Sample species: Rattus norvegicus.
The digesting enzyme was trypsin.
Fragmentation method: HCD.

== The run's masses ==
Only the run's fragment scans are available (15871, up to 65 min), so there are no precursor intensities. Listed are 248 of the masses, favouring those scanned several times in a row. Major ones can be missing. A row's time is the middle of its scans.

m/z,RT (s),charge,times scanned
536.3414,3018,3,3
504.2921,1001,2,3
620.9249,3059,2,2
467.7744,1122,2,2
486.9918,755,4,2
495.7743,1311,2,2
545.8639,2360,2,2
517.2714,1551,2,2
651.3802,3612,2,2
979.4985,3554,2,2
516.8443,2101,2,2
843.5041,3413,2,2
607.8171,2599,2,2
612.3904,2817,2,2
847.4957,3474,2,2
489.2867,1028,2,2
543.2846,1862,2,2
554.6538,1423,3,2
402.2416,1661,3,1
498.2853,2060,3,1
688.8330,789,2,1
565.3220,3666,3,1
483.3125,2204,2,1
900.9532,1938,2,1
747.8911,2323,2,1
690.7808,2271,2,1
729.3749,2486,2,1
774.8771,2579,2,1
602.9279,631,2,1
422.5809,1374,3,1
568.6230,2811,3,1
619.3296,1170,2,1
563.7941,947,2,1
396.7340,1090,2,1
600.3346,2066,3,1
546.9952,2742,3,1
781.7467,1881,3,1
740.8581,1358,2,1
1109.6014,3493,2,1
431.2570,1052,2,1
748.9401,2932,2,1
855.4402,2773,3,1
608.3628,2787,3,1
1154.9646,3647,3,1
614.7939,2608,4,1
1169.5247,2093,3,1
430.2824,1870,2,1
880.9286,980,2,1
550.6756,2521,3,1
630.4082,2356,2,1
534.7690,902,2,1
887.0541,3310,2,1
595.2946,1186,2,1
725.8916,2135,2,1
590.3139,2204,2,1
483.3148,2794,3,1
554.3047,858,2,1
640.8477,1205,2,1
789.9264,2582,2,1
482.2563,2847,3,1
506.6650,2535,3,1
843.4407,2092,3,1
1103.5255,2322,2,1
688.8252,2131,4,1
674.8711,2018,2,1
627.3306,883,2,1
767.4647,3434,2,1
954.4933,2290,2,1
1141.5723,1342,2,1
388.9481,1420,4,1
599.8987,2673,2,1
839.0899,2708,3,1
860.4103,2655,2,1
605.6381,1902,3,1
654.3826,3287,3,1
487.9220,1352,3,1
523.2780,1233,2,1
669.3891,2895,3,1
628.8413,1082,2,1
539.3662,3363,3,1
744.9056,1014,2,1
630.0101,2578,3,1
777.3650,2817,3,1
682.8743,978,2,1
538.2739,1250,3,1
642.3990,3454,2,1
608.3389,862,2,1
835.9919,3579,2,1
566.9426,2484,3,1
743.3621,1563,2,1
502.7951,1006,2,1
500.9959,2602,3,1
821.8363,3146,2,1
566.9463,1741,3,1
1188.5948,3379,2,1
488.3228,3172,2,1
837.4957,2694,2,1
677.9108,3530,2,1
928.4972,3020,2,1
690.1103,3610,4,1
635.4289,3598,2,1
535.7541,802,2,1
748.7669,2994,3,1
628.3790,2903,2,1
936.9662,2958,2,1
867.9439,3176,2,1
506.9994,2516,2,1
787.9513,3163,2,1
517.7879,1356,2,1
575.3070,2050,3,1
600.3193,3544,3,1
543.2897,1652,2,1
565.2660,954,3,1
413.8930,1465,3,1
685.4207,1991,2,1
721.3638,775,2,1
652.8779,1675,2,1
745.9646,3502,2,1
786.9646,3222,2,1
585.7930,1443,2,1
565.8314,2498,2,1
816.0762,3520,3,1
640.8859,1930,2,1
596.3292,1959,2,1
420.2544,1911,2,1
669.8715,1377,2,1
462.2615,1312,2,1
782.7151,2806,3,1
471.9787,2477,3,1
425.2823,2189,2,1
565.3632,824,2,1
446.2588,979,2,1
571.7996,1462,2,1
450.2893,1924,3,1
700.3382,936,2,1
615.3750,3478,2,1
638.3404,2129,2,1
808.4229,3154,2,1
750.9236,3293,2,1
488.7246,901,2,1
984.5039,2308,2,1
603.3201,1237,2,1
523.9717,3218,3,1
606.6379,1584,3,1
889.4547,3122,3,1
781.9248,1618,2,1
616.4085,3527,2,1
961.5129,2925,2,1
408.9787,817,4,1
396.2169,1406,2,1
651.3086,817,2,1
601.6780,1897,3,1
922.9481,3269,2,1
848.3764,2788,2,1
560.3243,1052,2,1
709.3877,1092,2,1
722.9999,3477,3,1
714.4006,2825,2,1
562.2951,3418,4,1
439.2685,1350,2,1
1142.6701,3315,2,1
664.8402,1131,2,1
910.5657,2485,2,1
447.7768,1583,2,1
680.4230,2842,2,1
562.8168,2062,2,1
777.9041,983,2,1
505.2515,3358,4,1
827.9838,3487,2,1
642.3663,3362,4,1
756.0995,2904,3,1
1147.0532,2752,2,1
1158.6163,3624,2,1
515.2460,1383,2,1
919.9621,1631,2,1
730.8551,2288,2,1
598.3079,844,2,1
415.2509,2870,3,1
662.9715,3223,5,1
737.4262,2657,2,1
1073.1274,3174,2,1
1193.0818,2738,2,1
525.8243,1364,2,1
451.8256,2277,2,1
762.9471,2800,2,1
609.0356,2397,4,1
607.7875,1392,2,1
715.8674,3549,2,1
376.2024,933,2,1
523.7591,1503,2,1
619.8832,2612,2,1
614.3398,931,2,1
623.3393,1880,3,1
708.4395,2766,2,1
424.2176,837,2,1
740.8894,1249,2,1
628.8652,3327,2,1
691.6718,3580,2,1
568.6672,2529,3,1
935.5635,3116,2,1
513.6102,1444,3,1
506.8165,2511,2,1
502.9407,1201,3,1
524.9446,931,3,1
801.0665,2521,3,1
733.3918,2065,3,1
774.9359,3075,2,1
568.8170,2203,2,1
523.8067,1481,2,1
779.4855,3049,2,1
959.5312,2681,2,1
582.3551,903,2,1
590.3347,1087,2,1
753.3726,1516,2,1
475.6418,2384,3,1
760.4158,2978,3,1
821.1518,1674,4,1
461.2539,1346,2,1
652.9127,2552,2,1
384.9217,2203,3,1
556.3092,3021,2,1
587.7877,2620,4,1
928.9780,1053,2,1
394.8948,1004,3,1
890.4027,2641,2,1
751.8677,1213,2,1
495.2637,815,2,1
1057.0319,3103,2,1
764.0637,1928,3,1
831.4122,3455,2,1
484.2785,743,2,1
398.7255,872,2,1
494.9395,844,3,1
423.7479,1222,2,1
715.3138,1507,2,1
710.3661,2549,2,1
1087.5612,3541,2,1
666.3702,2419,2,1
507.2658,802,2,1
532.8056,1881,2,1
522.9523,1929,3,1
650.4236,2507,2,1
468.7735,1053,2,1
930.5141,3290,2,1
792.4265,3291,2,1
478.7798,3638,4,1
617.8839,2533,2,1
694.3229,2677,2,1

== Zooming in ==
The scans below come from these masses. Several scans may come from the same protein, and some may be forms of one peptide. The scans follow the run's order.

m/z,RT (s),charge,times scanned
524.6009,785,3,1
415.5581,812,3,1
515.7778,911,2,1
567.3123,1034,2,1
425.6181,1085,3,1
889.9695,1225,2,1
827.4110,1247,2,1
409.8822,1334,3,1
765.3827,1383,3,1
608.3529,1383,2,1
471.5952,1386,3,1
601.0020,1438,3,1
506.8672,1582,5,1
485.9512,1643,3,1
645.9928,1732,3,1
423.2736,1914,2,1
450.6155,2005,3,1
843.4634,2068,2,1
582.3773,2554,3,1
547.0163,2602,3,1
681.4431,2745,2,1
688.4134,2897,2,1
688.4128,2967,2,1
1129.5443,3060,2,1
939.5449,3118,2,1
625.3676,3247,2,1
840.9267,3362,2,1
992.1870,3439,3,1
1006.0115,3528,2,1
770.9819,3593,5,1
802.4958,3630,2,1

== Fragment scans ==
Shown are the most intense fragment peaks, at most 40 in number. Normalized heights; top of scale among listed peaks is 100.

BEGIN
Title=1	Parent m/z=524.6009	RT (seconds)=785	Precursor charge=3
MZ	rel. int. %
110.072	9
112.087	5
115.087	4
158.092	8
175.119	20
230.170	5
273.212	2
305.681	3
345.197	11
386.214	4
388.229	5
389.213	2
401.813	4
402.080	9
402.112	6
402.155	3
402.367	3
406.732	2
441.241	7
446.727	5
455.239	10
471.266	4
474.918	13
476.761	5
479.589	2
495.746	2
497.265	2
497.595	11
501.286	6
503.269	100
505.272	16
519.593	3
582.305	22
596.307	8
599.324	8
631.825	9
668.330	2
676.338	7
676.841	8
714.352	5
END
Labelled peaks: 503.269 precursor-CH4SO^3, 175.119 y1, 345.197 b1, 455.239 b6^2, 110.072 H immonium, 599.324 y6-CH4SO, 158.092 y1-NH3, 501.286 b3, 446.727 b6-NH3^2, 714.352 y7-CH4SO, 230.170 cleaved tag, 388.229 y4, 112.087 R-NH3 immonium, 471.266 y5-CH4SO, 389.213 b5-NH3^2
Matches:
1) [+229.1629]-DVGHRDQM[+15.9949]AAAR - 0.90
Source protein: Catenin alpha-1 (Ctnna1, Q5U302)

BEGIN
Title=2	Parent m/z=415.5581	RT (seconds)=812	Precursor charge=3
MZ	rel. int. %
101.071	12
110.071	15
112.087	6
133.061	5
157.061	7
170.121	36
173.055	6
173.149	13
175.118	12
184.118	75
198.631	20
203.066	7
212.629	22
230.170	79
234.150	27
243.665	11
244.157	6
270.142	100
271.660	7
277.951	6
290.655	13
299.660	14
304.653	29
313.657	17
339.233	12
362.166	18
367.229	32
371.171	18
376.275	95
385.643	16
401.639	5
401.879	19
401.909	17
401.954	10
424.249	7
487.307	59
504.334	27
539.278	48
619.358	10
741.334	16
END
Labelled peaks: 270.142 b3^2, 376.275 y1, 230.170 cleaved tag, 184.118 b1^2, 487.307 y2-NH3, 539.278 b3, 367.229 b1, 304.653 b4-H2O^2, 504.334 y2, 212.629 b2^2, 371.171 b5^2, 362.166 b5-H2O^2, 313.657 b4^2, 741.334 b5, 110.071 H immonium, 101.071 Q immonium, 339.233 a1, 619.358 y3, 424.249 b2, 203.066 DS internal, 244.157 y2-NH3^2, 173.055 GD internal
Matches:
1) [+229.1629]-HGDSDQK[+229.1629] - 0.99
Source protein: Similar to A-kinase anchor protein 11 (Protein kinase A-anchoring protein 11) (PRKA11) (A kinase anchor protein 220 kDa) (AKAP 220) (HAKAP220) (Akap11, A6HTX6)

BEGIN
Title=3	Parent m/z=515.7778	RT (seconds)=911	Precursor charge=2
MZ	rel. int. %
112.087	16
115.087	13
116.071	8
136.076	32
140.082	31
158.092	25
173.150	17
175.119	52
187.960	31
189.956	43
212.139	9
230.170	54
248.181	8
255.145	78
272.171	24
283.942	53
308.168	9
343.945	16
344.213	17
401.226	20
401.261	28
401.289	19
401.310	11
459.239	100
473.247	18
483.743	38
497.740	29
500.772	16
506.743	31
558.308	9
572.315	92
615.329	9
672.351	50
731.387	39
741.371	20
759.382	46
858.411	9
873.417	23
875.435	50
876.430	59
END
Labelled peaks: 459.239 b2, 572.315 y6, 255.145 y2-NH3, 230.170 cleaved tag, 175.119 y1, 672.351 b5, 759.382 b6, 731.387 a6, 158.092 y1-NH3, 272.171 y2, 741.371 b6-H2O, 473.247 y5, 344.213 b1, 112.087 R-NH3 immonium, 558.308 b3, 615.329 b4
Matches:
1) [+229.1629]-NDVGGSPR - 0.99
Source protein: Semaphorin-6B (Sema6b, O70141)

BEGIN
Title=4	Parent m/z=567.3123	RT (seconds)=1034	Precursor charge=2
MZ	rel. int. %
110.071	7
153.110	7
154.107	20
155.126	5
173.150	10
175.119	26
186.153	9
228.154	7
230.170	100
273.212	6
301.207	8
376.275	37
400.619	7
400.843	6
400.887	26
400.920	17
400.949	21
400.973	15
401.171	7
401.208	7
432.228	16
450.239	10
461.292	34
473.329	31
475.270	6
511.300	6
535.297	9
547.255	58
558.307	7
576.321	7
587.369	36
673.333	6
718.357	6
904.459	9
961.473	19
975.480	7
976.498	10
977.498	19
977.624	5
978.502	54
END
Labelled peaks: nothing assigned
Matches: no peptide assigned

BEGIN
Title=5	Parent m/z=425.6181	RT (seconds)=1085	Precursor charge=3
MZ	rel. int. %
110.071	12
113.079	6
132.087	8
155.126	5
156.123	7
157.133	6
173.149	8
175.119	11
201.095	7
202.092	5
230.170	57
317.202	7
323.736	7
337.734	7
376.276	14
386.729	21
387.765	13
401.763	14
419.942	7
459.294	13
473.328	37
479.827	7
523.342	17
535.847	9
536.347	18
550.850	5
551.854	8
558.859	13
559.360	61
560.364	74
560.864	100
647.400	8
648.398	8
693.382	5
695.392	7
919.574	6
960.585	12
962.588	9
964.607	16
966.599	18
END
Labelled peaks: nothing assigned
Matches: unassigned

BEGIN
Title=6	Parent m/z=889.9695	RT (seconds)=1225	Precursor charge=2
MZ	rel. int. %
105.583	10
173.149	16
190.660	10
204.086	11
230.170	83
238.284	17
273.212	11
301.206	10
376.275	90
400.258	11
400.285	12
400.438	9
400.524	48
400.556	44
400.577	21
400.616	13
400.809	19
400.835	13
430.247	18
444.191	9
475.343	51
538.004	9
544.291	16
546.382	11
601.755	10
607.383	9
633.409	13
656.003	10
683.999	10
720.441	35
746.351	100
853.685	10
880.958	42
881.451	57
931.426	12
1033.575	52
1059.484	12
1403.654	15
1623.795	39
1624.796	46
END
Labelled peaks: 746.351 b5, 376.275 y1, 230.170 cleaved tag, 881.451 precursor-NH3^2, 1033.575 y8, 475.343 y2, 880.958 precursor-H2O^2, 720.441 y5, 430.247 b2, 544.291 b3, 1403.654 b12, 633.409 y4, 1059.484 b8, 931.426 b7, 546.382 y3, 273.212 a1, 301.206 b1
Matches:
1) [+229.1629]-AENSDGQQSSAVK[+229.1629] - 0.99
Source protein: MICOS complex subunit Mic25 (Chchd6, D4A7N1)

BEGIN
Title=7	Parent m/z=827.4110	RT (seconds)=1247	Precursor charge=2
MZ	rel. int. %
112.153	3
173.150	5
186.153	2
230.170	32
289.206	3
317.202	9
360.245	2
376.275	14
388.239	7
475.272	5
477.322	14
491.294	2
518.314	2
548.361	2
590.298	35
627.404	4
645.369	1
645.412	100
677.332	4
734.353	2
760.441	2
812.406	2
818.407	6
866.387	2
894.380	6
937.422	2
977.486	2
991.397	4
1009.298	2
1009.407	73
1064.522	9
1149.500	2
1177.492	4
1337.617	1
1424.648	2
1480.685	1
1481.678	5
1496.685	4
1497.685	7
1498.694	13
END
Labelled peaks: 645.412 y4, 1009.407 b8, 590.298 b4, 230.170 cleaved tag, 376.275 y1, 477.322 y2, 1064.522 y8, 317.202 b1, 388.239 b2, 894.380 b7, 818.407 precursor-H2O^2, 475.272 b3, 1177.492 b10, 627.404 y4-H2O, 677.332 b5, 991.397 b8-H2O, 289.206 a1, 734.353 b6, 548.361 y3, 866.387 a7, 977.486 y7, 1149.500 a10, 760.441 y5, 360.245 a2, 1337.617 y11
Matches:
1) [+229.1629]-SASDSGC[+57.0215]DPATK[+229.1629] - 0.99
Source protein: Lysine-specific demethylase (Kdm3b, A0A8I5ZXX2)

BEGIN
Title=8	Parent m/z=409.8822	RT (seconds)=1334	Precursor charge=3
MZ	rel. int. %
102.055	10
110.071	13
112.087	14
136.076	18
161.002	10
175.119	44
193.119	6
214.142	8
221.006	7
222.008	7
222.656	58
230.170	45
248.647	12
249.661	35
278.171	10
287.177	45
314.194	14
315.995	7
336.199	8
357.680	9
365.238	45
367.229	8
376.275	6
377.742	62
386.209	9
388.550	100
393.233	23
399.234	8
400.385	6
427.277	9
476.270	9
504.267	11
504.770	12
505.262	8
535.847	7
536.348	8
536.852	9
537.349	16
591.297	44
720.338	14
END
Labelled peaks: 388.550 precursor-CH4SO^3, 222.656 y3^2, 287.177 y4^2, 365.238 a1, 230.170 cleaved tag, 175.119 y1, 591.297 b3-CH4SO, 393.233 b1, 136.076 Y immonium, 720.338 b4-CH4SO, 314.194 y2-NH3, 112.087 R-NH3 immonium, 102.055 E immonium, 278.171 y4-H2O^2, 427.277 y3-NH3, 476.270 b2-CH4SO, 214.142 y3-NH3^2, 399.234 ELR internal
Matches:
1) [+229.1629]-YM[+15.9949]DELRR - 0.50
Source protein: DNA repair protein XRCC4 (Xrcc4, A0A8I5Y5Z6), if the peptide is right

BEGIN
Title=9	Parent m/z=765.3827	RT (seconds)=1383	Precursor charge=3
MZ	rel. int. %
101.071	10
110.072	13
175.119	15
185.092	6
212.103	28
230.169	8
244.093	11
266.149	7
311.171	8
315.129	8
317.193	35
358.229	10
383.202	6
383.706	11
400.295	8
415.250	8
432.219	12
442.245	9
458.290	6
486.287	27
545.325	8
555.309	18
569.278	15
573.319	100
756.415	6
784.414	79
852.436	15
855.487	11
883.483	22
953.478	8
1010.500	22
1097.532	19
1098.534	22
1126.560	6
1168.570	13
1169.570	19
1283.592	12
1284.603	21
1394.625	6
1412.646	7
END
Labelled peaks: 573.319 b4, 784.414 b6, 317.193 y3, 212.103 PN internal, 486.287 b3, 1098.534 y11+i, 883.483 b7, 1010.500 y10, 1097.532 y11, 555.309 b4-H2O, 569.278 y5, 175.119 y1, 852.436 y8, 110.072 H immonium, 1168.570 y12, 432.219 y4, 1283.592 y13, 244.093 QD internal, 855.487 a7, 358.229 b1, 101.071 Q immonium, 315.129 QDA internal, 545.325 a4, 953.478 y9, 311.171 PNV internal, 415.250 b2, 230.169 cleaved tag, 1394.625 y14-NH3, 756.415 a6, 458.290 a3, 185.092 SP internal, 1126.560 b9, 383.202 y7^2
Matches:
1) [+229.1629]-QGASPNVQDASGTSPVHDAAR - 0.99
Source protein: Cyclin-dependent kinase 4 inhibitor D (Cdkn2d, Q6P4Z7)

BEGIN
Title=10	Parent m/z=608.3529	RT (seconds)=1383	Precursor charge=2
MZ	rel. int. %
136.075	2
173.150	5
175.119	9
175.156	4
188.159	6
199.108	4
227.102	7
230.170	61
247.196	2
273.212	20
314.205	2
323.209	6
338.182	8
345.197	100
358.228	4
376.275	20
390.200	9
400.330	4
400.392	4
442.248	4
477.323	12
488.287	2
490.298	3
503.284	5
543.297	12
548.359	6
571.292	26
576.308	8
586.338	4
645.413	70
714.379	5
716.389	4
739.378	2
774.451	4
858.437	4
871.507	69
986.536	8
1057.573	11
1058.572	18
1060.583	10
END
Labelled peaks: 345.197 b1, 645.413 y4, 871.507 y6, 230.170 cleaved tag, 571.292 b3, 376.275 y1, 477.323 y2, 543.297 a3, 227.102 PE internal, 548.359 y3, 323.209 y4^2, 199.108 PE-CO internal, 774.451 y5, 442.248 b2, 314.205 y4-H2O^2, 739.378 b5
Matches:
1) [+229.1629]-DPEPATK[+229.1629] - 0.99
Source protein: ADP-ribosylation factor GTPase-activating protein 3 (Arfgap3, Q4KLN7)

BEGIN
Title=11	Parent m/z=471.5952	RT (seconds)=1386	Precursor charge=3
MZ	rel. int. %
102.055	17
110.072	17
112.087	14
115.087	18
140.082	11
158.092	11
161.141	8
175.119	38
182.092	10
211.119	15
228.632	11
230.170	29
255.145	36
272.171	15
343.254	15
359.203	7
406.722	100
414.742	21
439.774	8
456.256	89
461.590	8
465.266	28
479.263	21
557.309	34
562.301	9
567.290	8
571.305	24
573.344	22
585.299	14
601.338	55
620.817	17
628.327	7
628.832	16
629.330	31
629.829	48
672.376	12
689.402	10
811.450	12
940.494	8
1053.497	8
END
Labelled peaks: 406.722 y7^2, 456.256 y4, 601.338 b3, 175.119 y1, 255.145 y2-NH3, 230.170 cleaved tag, 571.305 b8^2, 573.344 a3, 414.742 b5^2, 479.263 b6^2, 102.055 E immonium, 343.254 b1, 272.171 y2, 585.299 y5, 112.087 R-NH3 immonium, 811.450 b5-NH3, 672.376 b4, 228.632 y4^2, 158.092 y1-NH3, 562.301 b8-H2O^2, 567.290 y5-H2O, 1053.497 y9-NH3, 940.494 b6-NH3, 359.203 y3
Matches:
1) [+229.1629]-LEEAREPSPR - 0.99
Source protein: Vacuolar protein sorting 13 homolog A (Vps13a, A0A8I6A4A2)

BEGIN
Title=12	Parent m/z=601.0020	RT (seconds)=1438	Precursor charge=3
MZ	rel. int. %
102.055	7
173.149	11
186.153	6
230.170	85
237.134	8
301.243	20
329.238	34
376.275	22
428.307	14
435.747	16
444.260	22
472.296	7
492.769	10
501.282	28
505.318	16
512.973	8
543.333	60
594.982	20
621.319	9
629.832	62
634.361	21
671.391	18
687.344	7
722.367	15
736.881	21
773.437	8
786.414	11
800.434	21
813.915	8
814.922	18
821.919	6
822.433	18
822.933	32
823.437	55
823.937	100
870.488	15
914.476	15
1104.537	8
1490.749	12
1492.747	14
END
Labelled peaks: 230.170 cleaved tag, 629.832 y8^2, 543.333 b3, 329.238 b1, 501.282 y6^2, 376.275 y1, 444.260 y5^2, 634.361 y3, 800.434 b5, 736.881 y10^2, 301.243 a1, 671.391 b4, 435.747 y5-NH3^2, 505.318 y2, 870.488 y5-NH3, 914.476 b6, 428.307 b2, 492.769 y6-NH3^2, 621.319 y8-NH3^2, 773.437 y4-NH3, 102.055 E immonium, 687.344 y9^2
Matches:
1) [+229.1629]-VVDQENPREEK[+229.1629] - 0.99
Source protein: Vacuolar protein sorting 13 homolog A (Vps13a, A0A8I6A4A2)

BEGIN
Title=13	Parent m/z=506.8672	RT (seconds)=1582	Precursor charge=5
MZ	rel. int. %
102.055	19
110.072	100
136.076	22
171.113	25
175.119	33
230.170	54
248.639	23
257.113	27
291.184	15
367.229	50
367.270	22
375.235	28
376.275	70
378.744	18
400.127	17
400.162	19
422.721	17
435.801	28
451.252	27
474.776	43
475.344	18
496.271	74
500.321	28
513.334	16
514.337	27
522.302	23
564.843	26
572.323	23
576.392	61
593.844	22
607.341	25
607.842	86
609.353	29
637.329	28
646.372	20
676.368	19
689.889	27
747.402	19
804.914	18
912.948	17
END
Labelled peaks: 110.072 H immonium, 496.271 b2, 376.275 y1, 230.170 cleaved tag, 367.229 b1, 609.353 b3, 435.801 y3^2, 500.321 y4^2, 689.889 y7^2, 564.843 y5^2, 248.639 b2^2, 136.076 Y immonium, 367.270 y2^2, 646.372 y6^2, 102.055 E immonium, 747.402 y8^2, 804.914 y9^2, 912.948 y11^2
Matches:
1) [+229.1629]-HELPTDDDSYEEHK[+229.1629]K[+229.1629] - 0.99
Source protein: E3 ubiquitin-protein ligase RNF181 (Rnf181, Q6AXU4)

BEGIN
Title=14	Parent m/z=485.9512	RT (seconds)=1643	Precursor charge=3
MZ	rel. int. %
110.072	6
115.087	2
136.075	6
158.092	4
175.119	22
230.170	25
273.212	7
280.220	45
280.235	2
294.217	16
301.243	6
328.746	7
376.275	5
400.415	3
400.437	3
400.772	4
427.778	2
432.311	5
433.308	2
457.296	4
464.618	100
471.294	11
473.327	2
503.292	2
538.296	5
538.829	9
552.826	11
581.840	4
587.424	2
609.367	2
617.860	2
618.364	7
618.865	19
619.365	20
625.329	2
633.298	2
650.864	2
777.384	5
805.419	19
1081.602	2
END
Labelled peaks: 464.618 precursor-CH4SO^3, 230.170 cleaved tag, 175.119 y1, 805.419 y7-CH4SO, 294.217 b1^2, 136.075 Y immonium, 538.296 y4, 158.092 y1-NH3, 625.329 y5, 503.292 b5^2, 587.424 b1
Matches:
1) [+229.1629]-K[+229.1629]PM[+15.9949]SSYLR - 0.90
Source protein: Transcription factor A, mitochondrial (Tfam, Q91ZW1)

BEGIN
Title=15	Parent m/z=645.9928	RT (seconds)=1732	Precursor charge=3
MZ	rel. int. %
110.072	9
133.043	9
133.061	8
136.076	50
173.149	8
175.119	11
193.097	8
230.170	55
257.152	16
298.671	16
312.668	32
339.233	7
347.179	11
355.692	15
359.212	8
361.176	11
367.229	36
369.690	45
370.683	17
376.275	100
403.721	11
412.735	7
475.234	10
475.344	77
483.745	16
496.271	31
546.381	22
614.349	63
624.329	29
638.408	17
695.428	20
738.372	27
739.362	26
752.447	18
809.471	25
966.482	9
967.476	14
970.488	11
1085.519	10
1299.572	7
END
Labelled peaks: nothing assigned
Matches: not identified

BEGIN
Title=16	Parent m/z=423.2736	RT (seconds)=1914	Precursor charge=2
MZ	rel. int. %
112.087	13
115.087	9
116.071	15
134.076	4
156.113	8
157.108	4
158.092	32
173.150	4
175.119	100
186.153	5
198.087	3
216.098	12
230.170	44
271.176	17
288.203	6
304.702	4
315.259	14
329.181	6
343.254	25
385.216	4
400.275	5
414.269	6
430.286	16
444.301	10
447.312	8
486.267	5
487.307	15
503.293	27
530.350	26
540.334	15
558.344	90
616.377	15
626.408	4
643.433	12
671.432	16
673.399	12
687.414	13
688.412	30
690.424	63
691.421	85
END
Labelled peaks: nothing assigned
Matches: no peptide assigned

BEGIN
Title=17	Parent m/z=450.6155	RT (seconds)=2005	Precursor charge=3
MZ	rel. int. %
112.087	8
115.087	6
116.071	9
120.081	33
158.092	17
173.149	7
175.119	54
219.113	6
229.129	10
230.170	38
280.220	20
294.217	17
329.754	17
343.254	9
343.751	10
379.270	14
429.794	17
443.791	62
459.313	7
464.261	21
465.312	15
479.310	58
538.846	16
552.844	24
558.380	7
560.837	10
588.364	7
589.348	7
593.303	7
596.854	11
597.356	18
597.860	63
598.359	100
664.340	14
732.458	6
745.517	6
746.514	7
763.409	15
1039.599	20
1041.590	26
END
Labelled peaks: 443.791 b4^2, 479.310 b5^2, 175.119 y1, 230.170 cleaved tag, 120.081 F immonium, 552.844 b6^2, 464.261 y4, 158.092 y1-NH3, 294.217 b1^2, 763.409 y7, 664.340 y6, 379.270 b3^2, 229.129 y2-NH3, 343.751 b2^2, 112.087 R-NH3 immonium, 593.303 y5, 588.364 b7^2, 219.113 AF internal
Matches:
1) [+229.1629]-K[+229.1629]VAEAFAR - 0.99
Source protein: Glycerol-3-phosphate dehydrogenase [NAD(+)], cytoplasmic (Gpd1, O35077)

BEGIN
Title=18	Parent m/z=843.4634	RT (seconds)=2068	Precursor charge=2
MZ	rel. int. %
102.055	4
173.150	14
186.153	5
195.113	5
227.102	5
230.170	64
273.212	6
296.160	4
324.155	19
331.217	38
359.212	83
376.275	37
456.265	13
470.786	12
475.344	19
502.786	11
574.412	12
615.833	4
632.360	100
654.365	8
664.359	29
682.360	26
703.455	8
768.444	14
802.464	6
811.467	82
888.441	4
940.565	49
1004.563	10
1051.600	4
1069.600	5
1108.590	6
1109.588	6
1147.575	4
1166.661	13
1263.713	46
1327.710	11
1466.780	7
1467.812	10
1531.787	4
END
Labelled peaks: 632.360 y10-CH4SO^2, 359.212 b1, 811.467 precursor-CH4SO^2, 230.170 cleaved tag, 940.565 y7-CH4SO, 1263.713 y10-CH4SO, 331.217 a1, 376.275 y1, 664.359 y10^2, 682.360 b4, 324.155 PPE internal, 475.344 y2, 1166.661 y9-CH4SO, 456.265 b2, 574.412 y3, 470.786 y7-CH4SO^2, 502.786 y7^2, 1327.710 y10, 1004.563 y7, 703.455 y4, 654.365 a4, 1147.575 b9-CH4SO, 102.055 E immonium, 615.833 y9^2
Matches:
1) [+229.1629]-EPPEPGM[+15.9949]EVVK[+229.1629] - 0.99
Source protein: Phosphoribosylformylglycinamidine synthase (Pfas, D4AB17)

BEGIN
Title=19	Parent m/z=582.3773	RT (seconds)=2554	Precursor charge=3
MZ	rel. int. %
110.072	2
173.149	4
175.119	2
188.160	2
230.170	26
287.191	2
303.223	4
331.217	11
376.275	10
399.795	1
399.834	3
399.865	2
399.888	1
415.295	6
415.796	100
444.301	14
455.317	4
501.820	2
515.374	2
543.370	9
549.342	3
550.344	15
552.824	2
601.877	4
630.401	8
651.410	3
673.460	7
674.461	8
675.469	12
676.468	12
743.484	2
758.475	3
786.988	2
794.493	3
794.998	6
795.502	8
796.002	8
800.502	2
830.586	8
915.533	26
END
Labelled peaks: 415.796 y3^2, 915.533 b7, 230.170 cleaved tag, 444.301 b2, 331.217 b1, 376.275 y1, 543.370 b3, 830.586 y3, 630.401 b4, 601.877 y7^2, 455.317 PK[+229.1629] internal, 303.223 a1, 651.410 y8^2, 743.484 b5, 800.502 b6, 501.820 y5^2, 515.374 a3
Matches:
1) [+229.1629]-TIVSIGDPK[+229.1629]K[+229.1629] - 0.99
Source protein: Serine/threonine-protein kinase PAK 2 (Pak2, Q64303)

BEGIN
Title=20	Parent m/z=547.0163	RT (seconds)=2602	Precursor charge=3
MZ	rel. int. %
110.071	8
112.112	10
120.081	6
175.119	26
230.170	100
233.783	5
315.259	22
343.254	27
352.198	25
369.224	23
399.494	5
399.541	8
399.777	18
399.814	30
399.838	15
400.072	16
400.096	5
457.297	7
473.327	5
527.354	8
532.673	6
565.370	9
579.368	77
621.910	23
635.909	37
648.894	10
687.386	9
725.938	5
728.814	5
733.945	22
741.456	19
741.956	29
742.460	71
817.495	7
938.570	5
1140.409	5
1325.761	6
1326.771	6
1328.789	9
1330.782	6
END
Labelled peaks: 230.170 cleaved tag, 579.368 b6^2, 635.909 b7^2, 343.254 b1, 175.119 y1, 352.198 y3-NH3, 369.224 y3, 315.259 a1, 648.894 y9^2, 687.386 b4, 527.354 y7^2, 457.297 b2
Matches:
1) [+229.1629]-INETLK[+229.1629]LPPR - 0.99
Source protein: a variant or close relative of Alpha-parvin (Parva, Q9HB97)

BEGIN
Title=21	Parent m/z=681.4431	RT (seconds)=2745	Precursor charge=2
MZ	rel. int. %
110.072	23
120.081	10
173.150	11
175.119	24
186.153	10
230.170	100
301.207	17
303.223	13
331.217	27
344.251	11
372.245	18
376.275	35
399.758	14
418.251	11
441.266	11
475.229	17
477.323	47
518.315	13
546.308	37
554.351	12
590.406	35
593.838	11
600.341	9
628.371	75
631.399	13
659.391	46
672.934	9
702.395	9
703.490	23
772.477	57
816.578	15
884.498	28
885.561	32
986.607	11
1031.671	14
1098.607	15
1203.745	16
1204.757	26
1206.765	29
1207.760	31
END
Labelled peaks: 230.170 cleaved tag, 772.477 b5, 477.323 y2, 659.391 b4, 546.308 b3, 376.275 y1, 590.406 y3, 885.561 b6, 331.217 b1, 703.490 y4, 816.578 y5, 1031.671 y7, 518.315 a3, 631.399 a4, 303.223 a1, 418.251 b2, 986.607 b7, 672.934 precursor-NH3^2
Matches:
1) [+229.1629]-TSQLLITK[+229.1629] - 0.50
2) [+229.1629]-TSQLLLTK[+229.1629] - 0.50
Source protein: Cilia and flagella associated protein 46 (Cfap46, D3Z8S9)

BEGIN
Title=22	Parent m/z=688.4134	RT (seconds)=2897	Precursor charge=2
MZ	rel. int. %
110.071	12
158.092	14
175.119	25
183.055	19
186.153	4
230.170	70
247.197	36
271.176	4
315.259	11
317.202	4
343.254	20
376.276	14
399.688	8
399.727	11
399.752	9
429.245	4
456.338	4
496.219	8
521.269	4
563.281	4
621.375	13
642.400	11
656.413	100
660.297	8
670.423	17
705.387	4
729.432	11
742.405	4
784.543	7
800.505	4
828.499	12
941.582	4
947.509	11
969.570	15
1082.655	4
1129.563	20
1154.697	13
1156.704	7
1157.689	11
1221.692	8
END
Labelled peaks: 656.413 precursor-CH4SO^2, 230.170 cleaved tag, 175.119 y1, 343.254 b1, 670.423 y6-CH4SO, 969.570 y9-CH4SO, 158.092 y1-NH3, 828.499 b6, 729.432 b5, 642.400 b4, 315.259 a1, 456.338 b2, 941.582 b7, 800.505 a6, 271.176 y2-NH3
Matches:
1) [+229.1629]-LIADSVLM[+15.9949]LR - 0.99
Source protein: Thromboxane-A synthase (Tbxas1, P49430)

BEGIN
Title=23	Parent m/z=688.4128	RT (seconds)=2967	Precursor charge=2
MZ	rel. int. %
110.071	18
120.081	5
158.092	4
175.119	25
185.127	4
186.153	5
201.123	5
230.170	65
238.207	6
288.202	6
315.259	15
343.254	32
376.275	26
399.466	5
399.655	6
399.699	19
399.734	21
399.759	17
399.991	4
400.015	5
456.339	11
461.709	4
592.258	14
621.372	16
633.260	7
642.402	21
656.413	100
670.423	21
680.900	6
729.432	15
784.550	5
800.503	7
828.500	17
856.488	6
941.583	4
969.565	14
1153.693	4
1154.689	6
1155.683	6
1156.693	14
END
The same precursor as scan 22. The peaks in common include scan 22's b1, b2, b4, b5, b6, b7 and y1.
Labelled peaks: 656.413 precursor-CH4SO^2, 230.170 cleaved tag, 343.254 b1, 175.119 y1, 642.402 b4, 670.423 y6-CH4SO, 828.500 b6, 729.432 b5, 315.259 a1, 969.565 y9-CH4SO, 456.339 b2, 800.503 a6, 288.202 y2, 856.488 y8-CH4SO, 941.583 b7, 158.092 y1-NH3
Matches:
1) [+229.1629]-LIADSVLM[+15.9949]LR - 0.99
Source protein: Thromboxane-A synthase (Tbxas1, P49430)

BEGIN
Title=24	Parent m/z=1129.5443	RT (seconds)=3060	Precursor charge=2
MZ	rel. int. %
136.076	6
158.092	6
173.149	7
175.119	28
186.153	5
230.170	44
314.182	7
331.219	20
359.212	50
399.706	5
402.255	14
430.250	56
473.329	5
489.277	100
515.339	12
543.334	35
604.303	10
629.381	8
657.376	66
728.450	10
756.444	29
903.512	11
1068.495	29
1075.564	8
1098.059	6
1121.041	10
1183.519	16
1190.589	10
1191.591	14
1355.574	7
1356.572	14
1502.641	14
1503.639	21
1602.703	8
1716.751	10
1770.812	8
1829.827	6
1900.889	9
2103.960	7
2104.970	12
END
Labelled peaks: 489.277 y5, 657.376 b4, 430.250 b2, 359.212 b1, 230.170 cleaved tag, 543.334 b3, 1068.495 y10, 756.444 b5, 175.119 y1, 1503.639 y14+i, 331.219 a1, 1183.519 y11, 402.255 a2, 1502.641 y14, 1191.591 b9+i, 515.339 a3, 903.512 b6, 728.450 a5, 604.303 y6, 1190.589 b9, 629.381 a4, 1075.564 b8, 314.182 y3-NH3, 1355.574 y13, 158.092 y1-NH3, 136.076 Y immonium
Matches:
1) [+229.1629]-EALNVFGDDYATEDGTGVR - 0.99
Source protein: UDP-glucose 4-epimerase (Gale, P18645)

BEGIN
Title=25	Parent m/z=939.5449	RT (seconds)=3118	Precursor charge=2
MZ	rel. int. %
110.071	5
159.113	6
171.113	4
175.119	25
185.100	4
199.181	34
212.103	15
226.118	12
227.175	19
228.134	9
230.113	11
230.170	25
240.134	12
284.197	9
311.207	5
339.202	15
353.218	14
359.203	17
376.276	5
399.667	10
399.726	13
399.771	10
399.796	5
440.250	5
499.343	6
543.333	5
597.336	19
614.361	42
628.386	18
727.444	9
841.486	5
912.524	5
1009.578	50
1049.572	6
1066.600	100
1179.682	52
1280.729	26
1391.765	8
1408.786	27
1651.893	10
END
Labelled peaks: 1066.600 y10, 1179.682 y11, 1009.578 y9, 614.361 y5, 199.181 a2, 1408.786 y13, 1280.729 y12, 175.119 y1, 227.175 b2, 597.336 y5-NH3, 212.103 QT-H2O internal, 339.202 LGPA internal, 353.218 b4-H2O, 226.118 GPA internal, 230.113 QT internal, 228.134 VQ internal, 727.444 y6, 284.197 b3, 1391.765 y13-NH3, 1049.572 y10-NH3, 440.250 PLTQ internal, 912.524 y8, 841.486 y7, 171.113 IG internal
Matches:
1) IIGSVQTLGPANLPLTQR - 0.99
Source protein: Angiotensin-converting enzyme (Ace, P47820)

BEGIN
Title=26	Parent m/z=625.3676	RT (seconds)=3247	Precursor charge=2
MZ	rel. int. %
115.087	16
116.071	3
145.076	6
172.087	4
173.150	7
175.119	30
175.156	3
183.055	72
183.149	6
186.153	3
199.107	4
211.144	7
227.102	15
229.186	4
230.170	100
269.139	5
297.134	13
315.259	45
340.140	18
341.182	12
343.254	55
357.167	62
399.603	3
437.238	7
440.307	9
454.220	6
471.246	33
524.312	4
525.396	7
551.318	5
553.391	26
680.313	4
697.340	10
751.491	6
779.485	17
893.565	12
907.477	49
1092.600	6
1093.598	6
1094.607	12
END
Labelled peaks: nothing assigned
Matches: none found

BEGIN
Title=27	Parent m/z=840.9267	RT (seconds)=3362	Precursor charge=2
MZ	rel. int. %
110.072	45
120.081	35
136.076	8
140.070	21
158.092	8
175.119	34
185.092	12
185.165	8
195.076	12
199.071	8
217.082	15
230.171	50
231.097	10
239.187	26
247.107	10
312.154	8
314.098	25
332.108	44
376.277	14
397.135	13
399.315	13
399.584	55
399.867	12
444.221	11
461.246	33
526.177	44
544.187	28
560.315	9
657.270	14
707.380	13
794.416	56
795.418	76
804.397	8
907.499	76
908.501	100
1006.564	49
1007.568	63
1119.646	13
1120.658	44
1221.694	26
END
Labelled peaks: nothing assigned
Matches: none found

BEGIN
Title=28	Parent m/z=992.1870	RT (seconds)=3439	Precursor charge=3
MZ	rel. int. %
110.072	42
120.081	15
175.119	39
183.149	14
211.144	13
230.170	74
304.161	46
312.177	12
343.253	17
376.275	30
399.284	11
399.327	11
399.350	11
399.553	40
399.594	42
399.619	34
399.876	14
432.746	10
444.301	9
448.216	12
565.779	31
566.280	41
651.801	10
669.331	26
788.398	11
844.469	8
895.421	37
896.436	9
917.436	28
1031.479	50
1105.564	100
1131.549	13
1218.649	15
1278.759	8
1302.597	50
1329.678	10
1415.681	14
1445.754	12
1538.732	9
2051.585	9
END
Labelled peaks: 1105.564 y9, 230.170 cleaved tag, 1302.597 b10, 1031.479 b7, 304.161 y2, 110.072 H immonium, 175.119 y1, 895.421 y7, 917.436 b6, 669.331 y5, 1218.649 y10, 1415.681 b11, 183.149 LP-CO internal, 211.144 LP internal, 448.216 y7^2, 1445.754 y12, 788.398 b5, 1329.678 y11-NH3, 444.301 b2
Matches:
1) [+229.1629]-TLNDDENVDGLLVQLPLPEHIDER via the M+1 peak - 0.95
Source protein: methenyltetrahydrofolate cyclohydrolase (Mthfd2, A0A8I6GID3)

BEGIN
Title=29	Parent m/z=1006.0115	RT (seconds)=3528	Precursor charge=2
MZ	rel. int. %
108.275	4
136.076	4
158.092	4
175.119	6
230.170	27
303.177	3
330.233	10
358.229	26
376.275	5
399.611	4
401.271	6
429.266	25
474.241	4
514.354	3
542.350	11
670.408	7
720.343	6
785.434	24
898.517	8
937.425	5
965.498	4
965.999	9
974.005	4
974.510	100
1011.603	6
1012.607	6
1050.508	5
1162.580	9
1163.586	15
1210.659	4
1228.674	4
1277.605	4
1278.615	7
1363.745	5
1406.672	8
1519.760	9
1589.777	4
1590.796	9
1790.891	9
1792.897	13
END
Labelled peaks: 230.170 cleaved tag, 358.229 b1, 429.266 b2, 785.434 b5, 542.350 b3, 330.233 a1, 1162.580 y11-CH4SO, 1519.760 b11-H2O, 898.517 b6, 670.408 b4, 1278.615 y12-CH4SO+i, 175.119 y1, 1012.607 b7+i, 1011.603 b7, 720.343 y7-CH4SO, 401.271 a2, 474.241 y5, 1277.605 y12-CH4SO, 136.076 Y immonium, 974.005 precursor-CH4SO^2, 158.092 y1-NH3, 1210.659 b9-NH3, 303.177 y3, 514.354 a3
Matches:
1) [+229.1629]-QALQDLLSEYM[+15.9949]GNAGR - 0.99
Source protein: Catenin alpha-1 (Ctnna1, Q5U302)

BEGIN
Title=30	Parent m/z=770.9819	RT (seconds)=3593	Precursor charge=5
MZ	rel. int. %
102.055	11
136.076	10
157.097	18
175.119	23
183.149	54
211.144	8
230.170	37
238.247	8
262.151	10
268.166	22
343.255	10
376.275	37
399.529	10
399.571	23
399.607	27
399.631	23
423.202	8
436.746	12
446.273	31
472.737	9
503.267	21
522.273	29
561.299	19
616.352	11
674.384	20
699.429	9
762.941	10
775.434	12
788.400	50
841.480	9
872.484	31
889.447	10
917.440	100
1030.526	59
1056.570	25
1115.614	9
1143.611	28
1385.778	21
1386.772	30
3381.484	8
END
Labelled peaks: nothing assigned
Matches: no peptide assigned

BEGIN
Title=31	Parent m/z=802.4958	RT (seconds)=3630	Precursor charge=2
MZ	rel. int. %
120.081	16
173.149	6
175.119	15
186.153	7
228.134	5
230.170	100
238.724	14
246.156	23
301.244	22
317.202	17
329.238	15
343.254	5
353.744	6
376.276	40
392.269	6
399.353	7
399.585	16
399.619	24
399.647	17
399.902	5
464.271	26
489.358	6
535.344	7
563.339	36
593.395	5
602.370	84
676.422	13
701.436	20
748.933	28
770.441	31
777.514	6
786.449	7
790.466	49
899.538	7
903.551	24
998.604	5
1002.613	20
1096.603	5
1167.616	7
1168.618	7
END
Labelled peaks: 230.170 cleaved tag, 602.370 y3, 790.466 b5, 376.276 y1, 563.339 b3, 464.271 b2, 903.551 b6, 701.436 y4, 1002.613 b7, 317.202 b1, 120.081 F immonium, 676.422 b4, 535.344 a3, 228.134 IN internal
Matches:
1) [+229.1629]-SFVINIVPEK[+229.1629] - 0.99
Source protein: Vacuolar protein sorting 13 homolog A (Vps13a, A0A8I6A4A2)

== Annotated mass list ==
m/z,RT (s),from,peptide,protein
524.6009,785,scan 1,[+229.1629]-DVGHRDQM[+15.9949]AAAR,Ctnna1
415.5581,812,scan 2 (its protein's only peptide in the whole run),[+229.1629]-HGDSDQK[+229.1629],Akap11 (rests on one peptide)
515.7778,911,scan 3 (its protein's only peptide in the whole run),[+229.1629]-NDVGGSPR,Sema6b (rests on one peptide)
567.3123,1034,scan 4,not assigned,-
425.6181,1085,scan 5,not assigned,-
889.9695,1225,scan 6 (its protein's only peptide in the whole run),[+229.1629]-AENSDGQQSSAVK[+229.1629],Chchd6 (rests on one peptide)
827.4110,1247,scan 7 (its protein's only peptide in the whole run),[+229.1629]-SASDSGC[+57.0215]DPATK[+229.1629],Kdm3b (rests on one peptide)
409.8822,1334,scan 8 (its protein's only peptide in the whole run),[+229.1629]-YM[+15.9949]DELRR (only a guess),"Xrcc4, if the peptide is right (rests on one peptide)"
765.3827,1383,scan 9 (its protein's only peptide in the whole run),[+229.1629]-QGASPNVQDASGTSPVHDAAR,Cdkn2d (rests on one peptide)
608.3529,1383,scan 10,[+229.1629]-DPEPATK[+229.1629],Arfgap3
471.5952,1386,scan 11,[+229.1629]-LEEAREPSPR,Vps13a
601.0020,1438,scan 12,[+229.1629]-VVDQENPREEK[+229.1629],Vps13a
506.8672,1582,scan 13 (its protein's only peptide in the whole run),[+229.1629]-HELPTDDDSYEEHK[+229.1629]K[+229.1629],Rnf181 (rests on one peptide)
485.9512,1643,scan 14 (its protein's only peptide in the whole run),[+229.1629]-K[+229.1629]PM[+15.9949]SSYLR,Tfam (rests on one peptide)
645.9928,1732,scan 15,not assigned,-
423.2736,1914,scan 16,not assigned,-
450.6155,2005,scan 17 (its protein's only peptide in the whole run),[+229.1629]-K[+229.1629]VAEAFAR,Gpd1 (rests on one peptide)
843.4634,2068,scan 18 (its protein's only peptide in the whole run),[+229.1629]-EPPEPGM[+15.9949]EVVK[+229.1629],Pfas (rests on one peptide)
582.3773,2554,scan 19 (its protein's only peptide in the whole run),[+229.1629]-TIVSIGDPK[+229.1629]K[+229.1629],Pak2 (rests on one peptide)
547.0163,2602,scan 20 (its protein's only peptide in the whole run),[+229.1629]-INETLK[+229.1629]LPPR,a variant or close relative of Parva (rests on one peptide)
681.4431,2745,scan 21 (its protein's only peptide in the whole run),[+229.1629]-TSQLLITK[+229.1629] (I or L uncertain),Cfap46 (rests on one peptide)
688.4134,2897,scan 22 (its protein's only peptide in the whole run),[+229.1629]-LIADSVLM[+15.9949]LR,Tbxas1 (rests on one peptide)
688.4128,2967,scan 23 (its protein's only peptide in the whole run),[+229.1629]-LIADSVLM[+15.9949]LR,Tbxas1 (rests on one peptide)
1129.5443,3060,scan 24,[+229.1629]-EALNVFGDDYATEDGTGVR,Gale
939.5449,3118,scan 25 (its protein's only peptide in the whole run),IIGSVQTLGPANLPLTQR,Ace (rests on one peptide)
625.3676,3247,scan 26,not assigned,-
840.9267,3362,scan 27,not assigned,-
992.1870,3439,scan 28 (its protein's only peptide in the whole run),[+229.1629]-TLNDDENVDGLLVQLPLPEHIDER via the M+1 peak,Mthfd2 (rests on one peptide)
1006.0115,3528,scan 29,[+229.1629]-QALQDLLSEYM[+15.9949]GNAGR,Ctnna1
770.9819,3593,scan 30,not assigned,-
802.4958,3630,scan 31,[+229.1629]-SFVINIVPEK[+229.1629],Vps13a

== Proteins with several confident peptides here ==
- Scans 1 and 29: 2 peptides of Catenin alpha-1 (Ctnna1, Q5U302). These scans cover residues 214-225 and 358-373 of its 922 residues.
- Scans 11, 12 and 31: 3 peptides of Vacuolar protein sorting 13 homolog A (Vps13a, A0A8I6A4A2). These scans cover residues 125-135, 2069-2078 and 3157-3166 of its 3167 residues.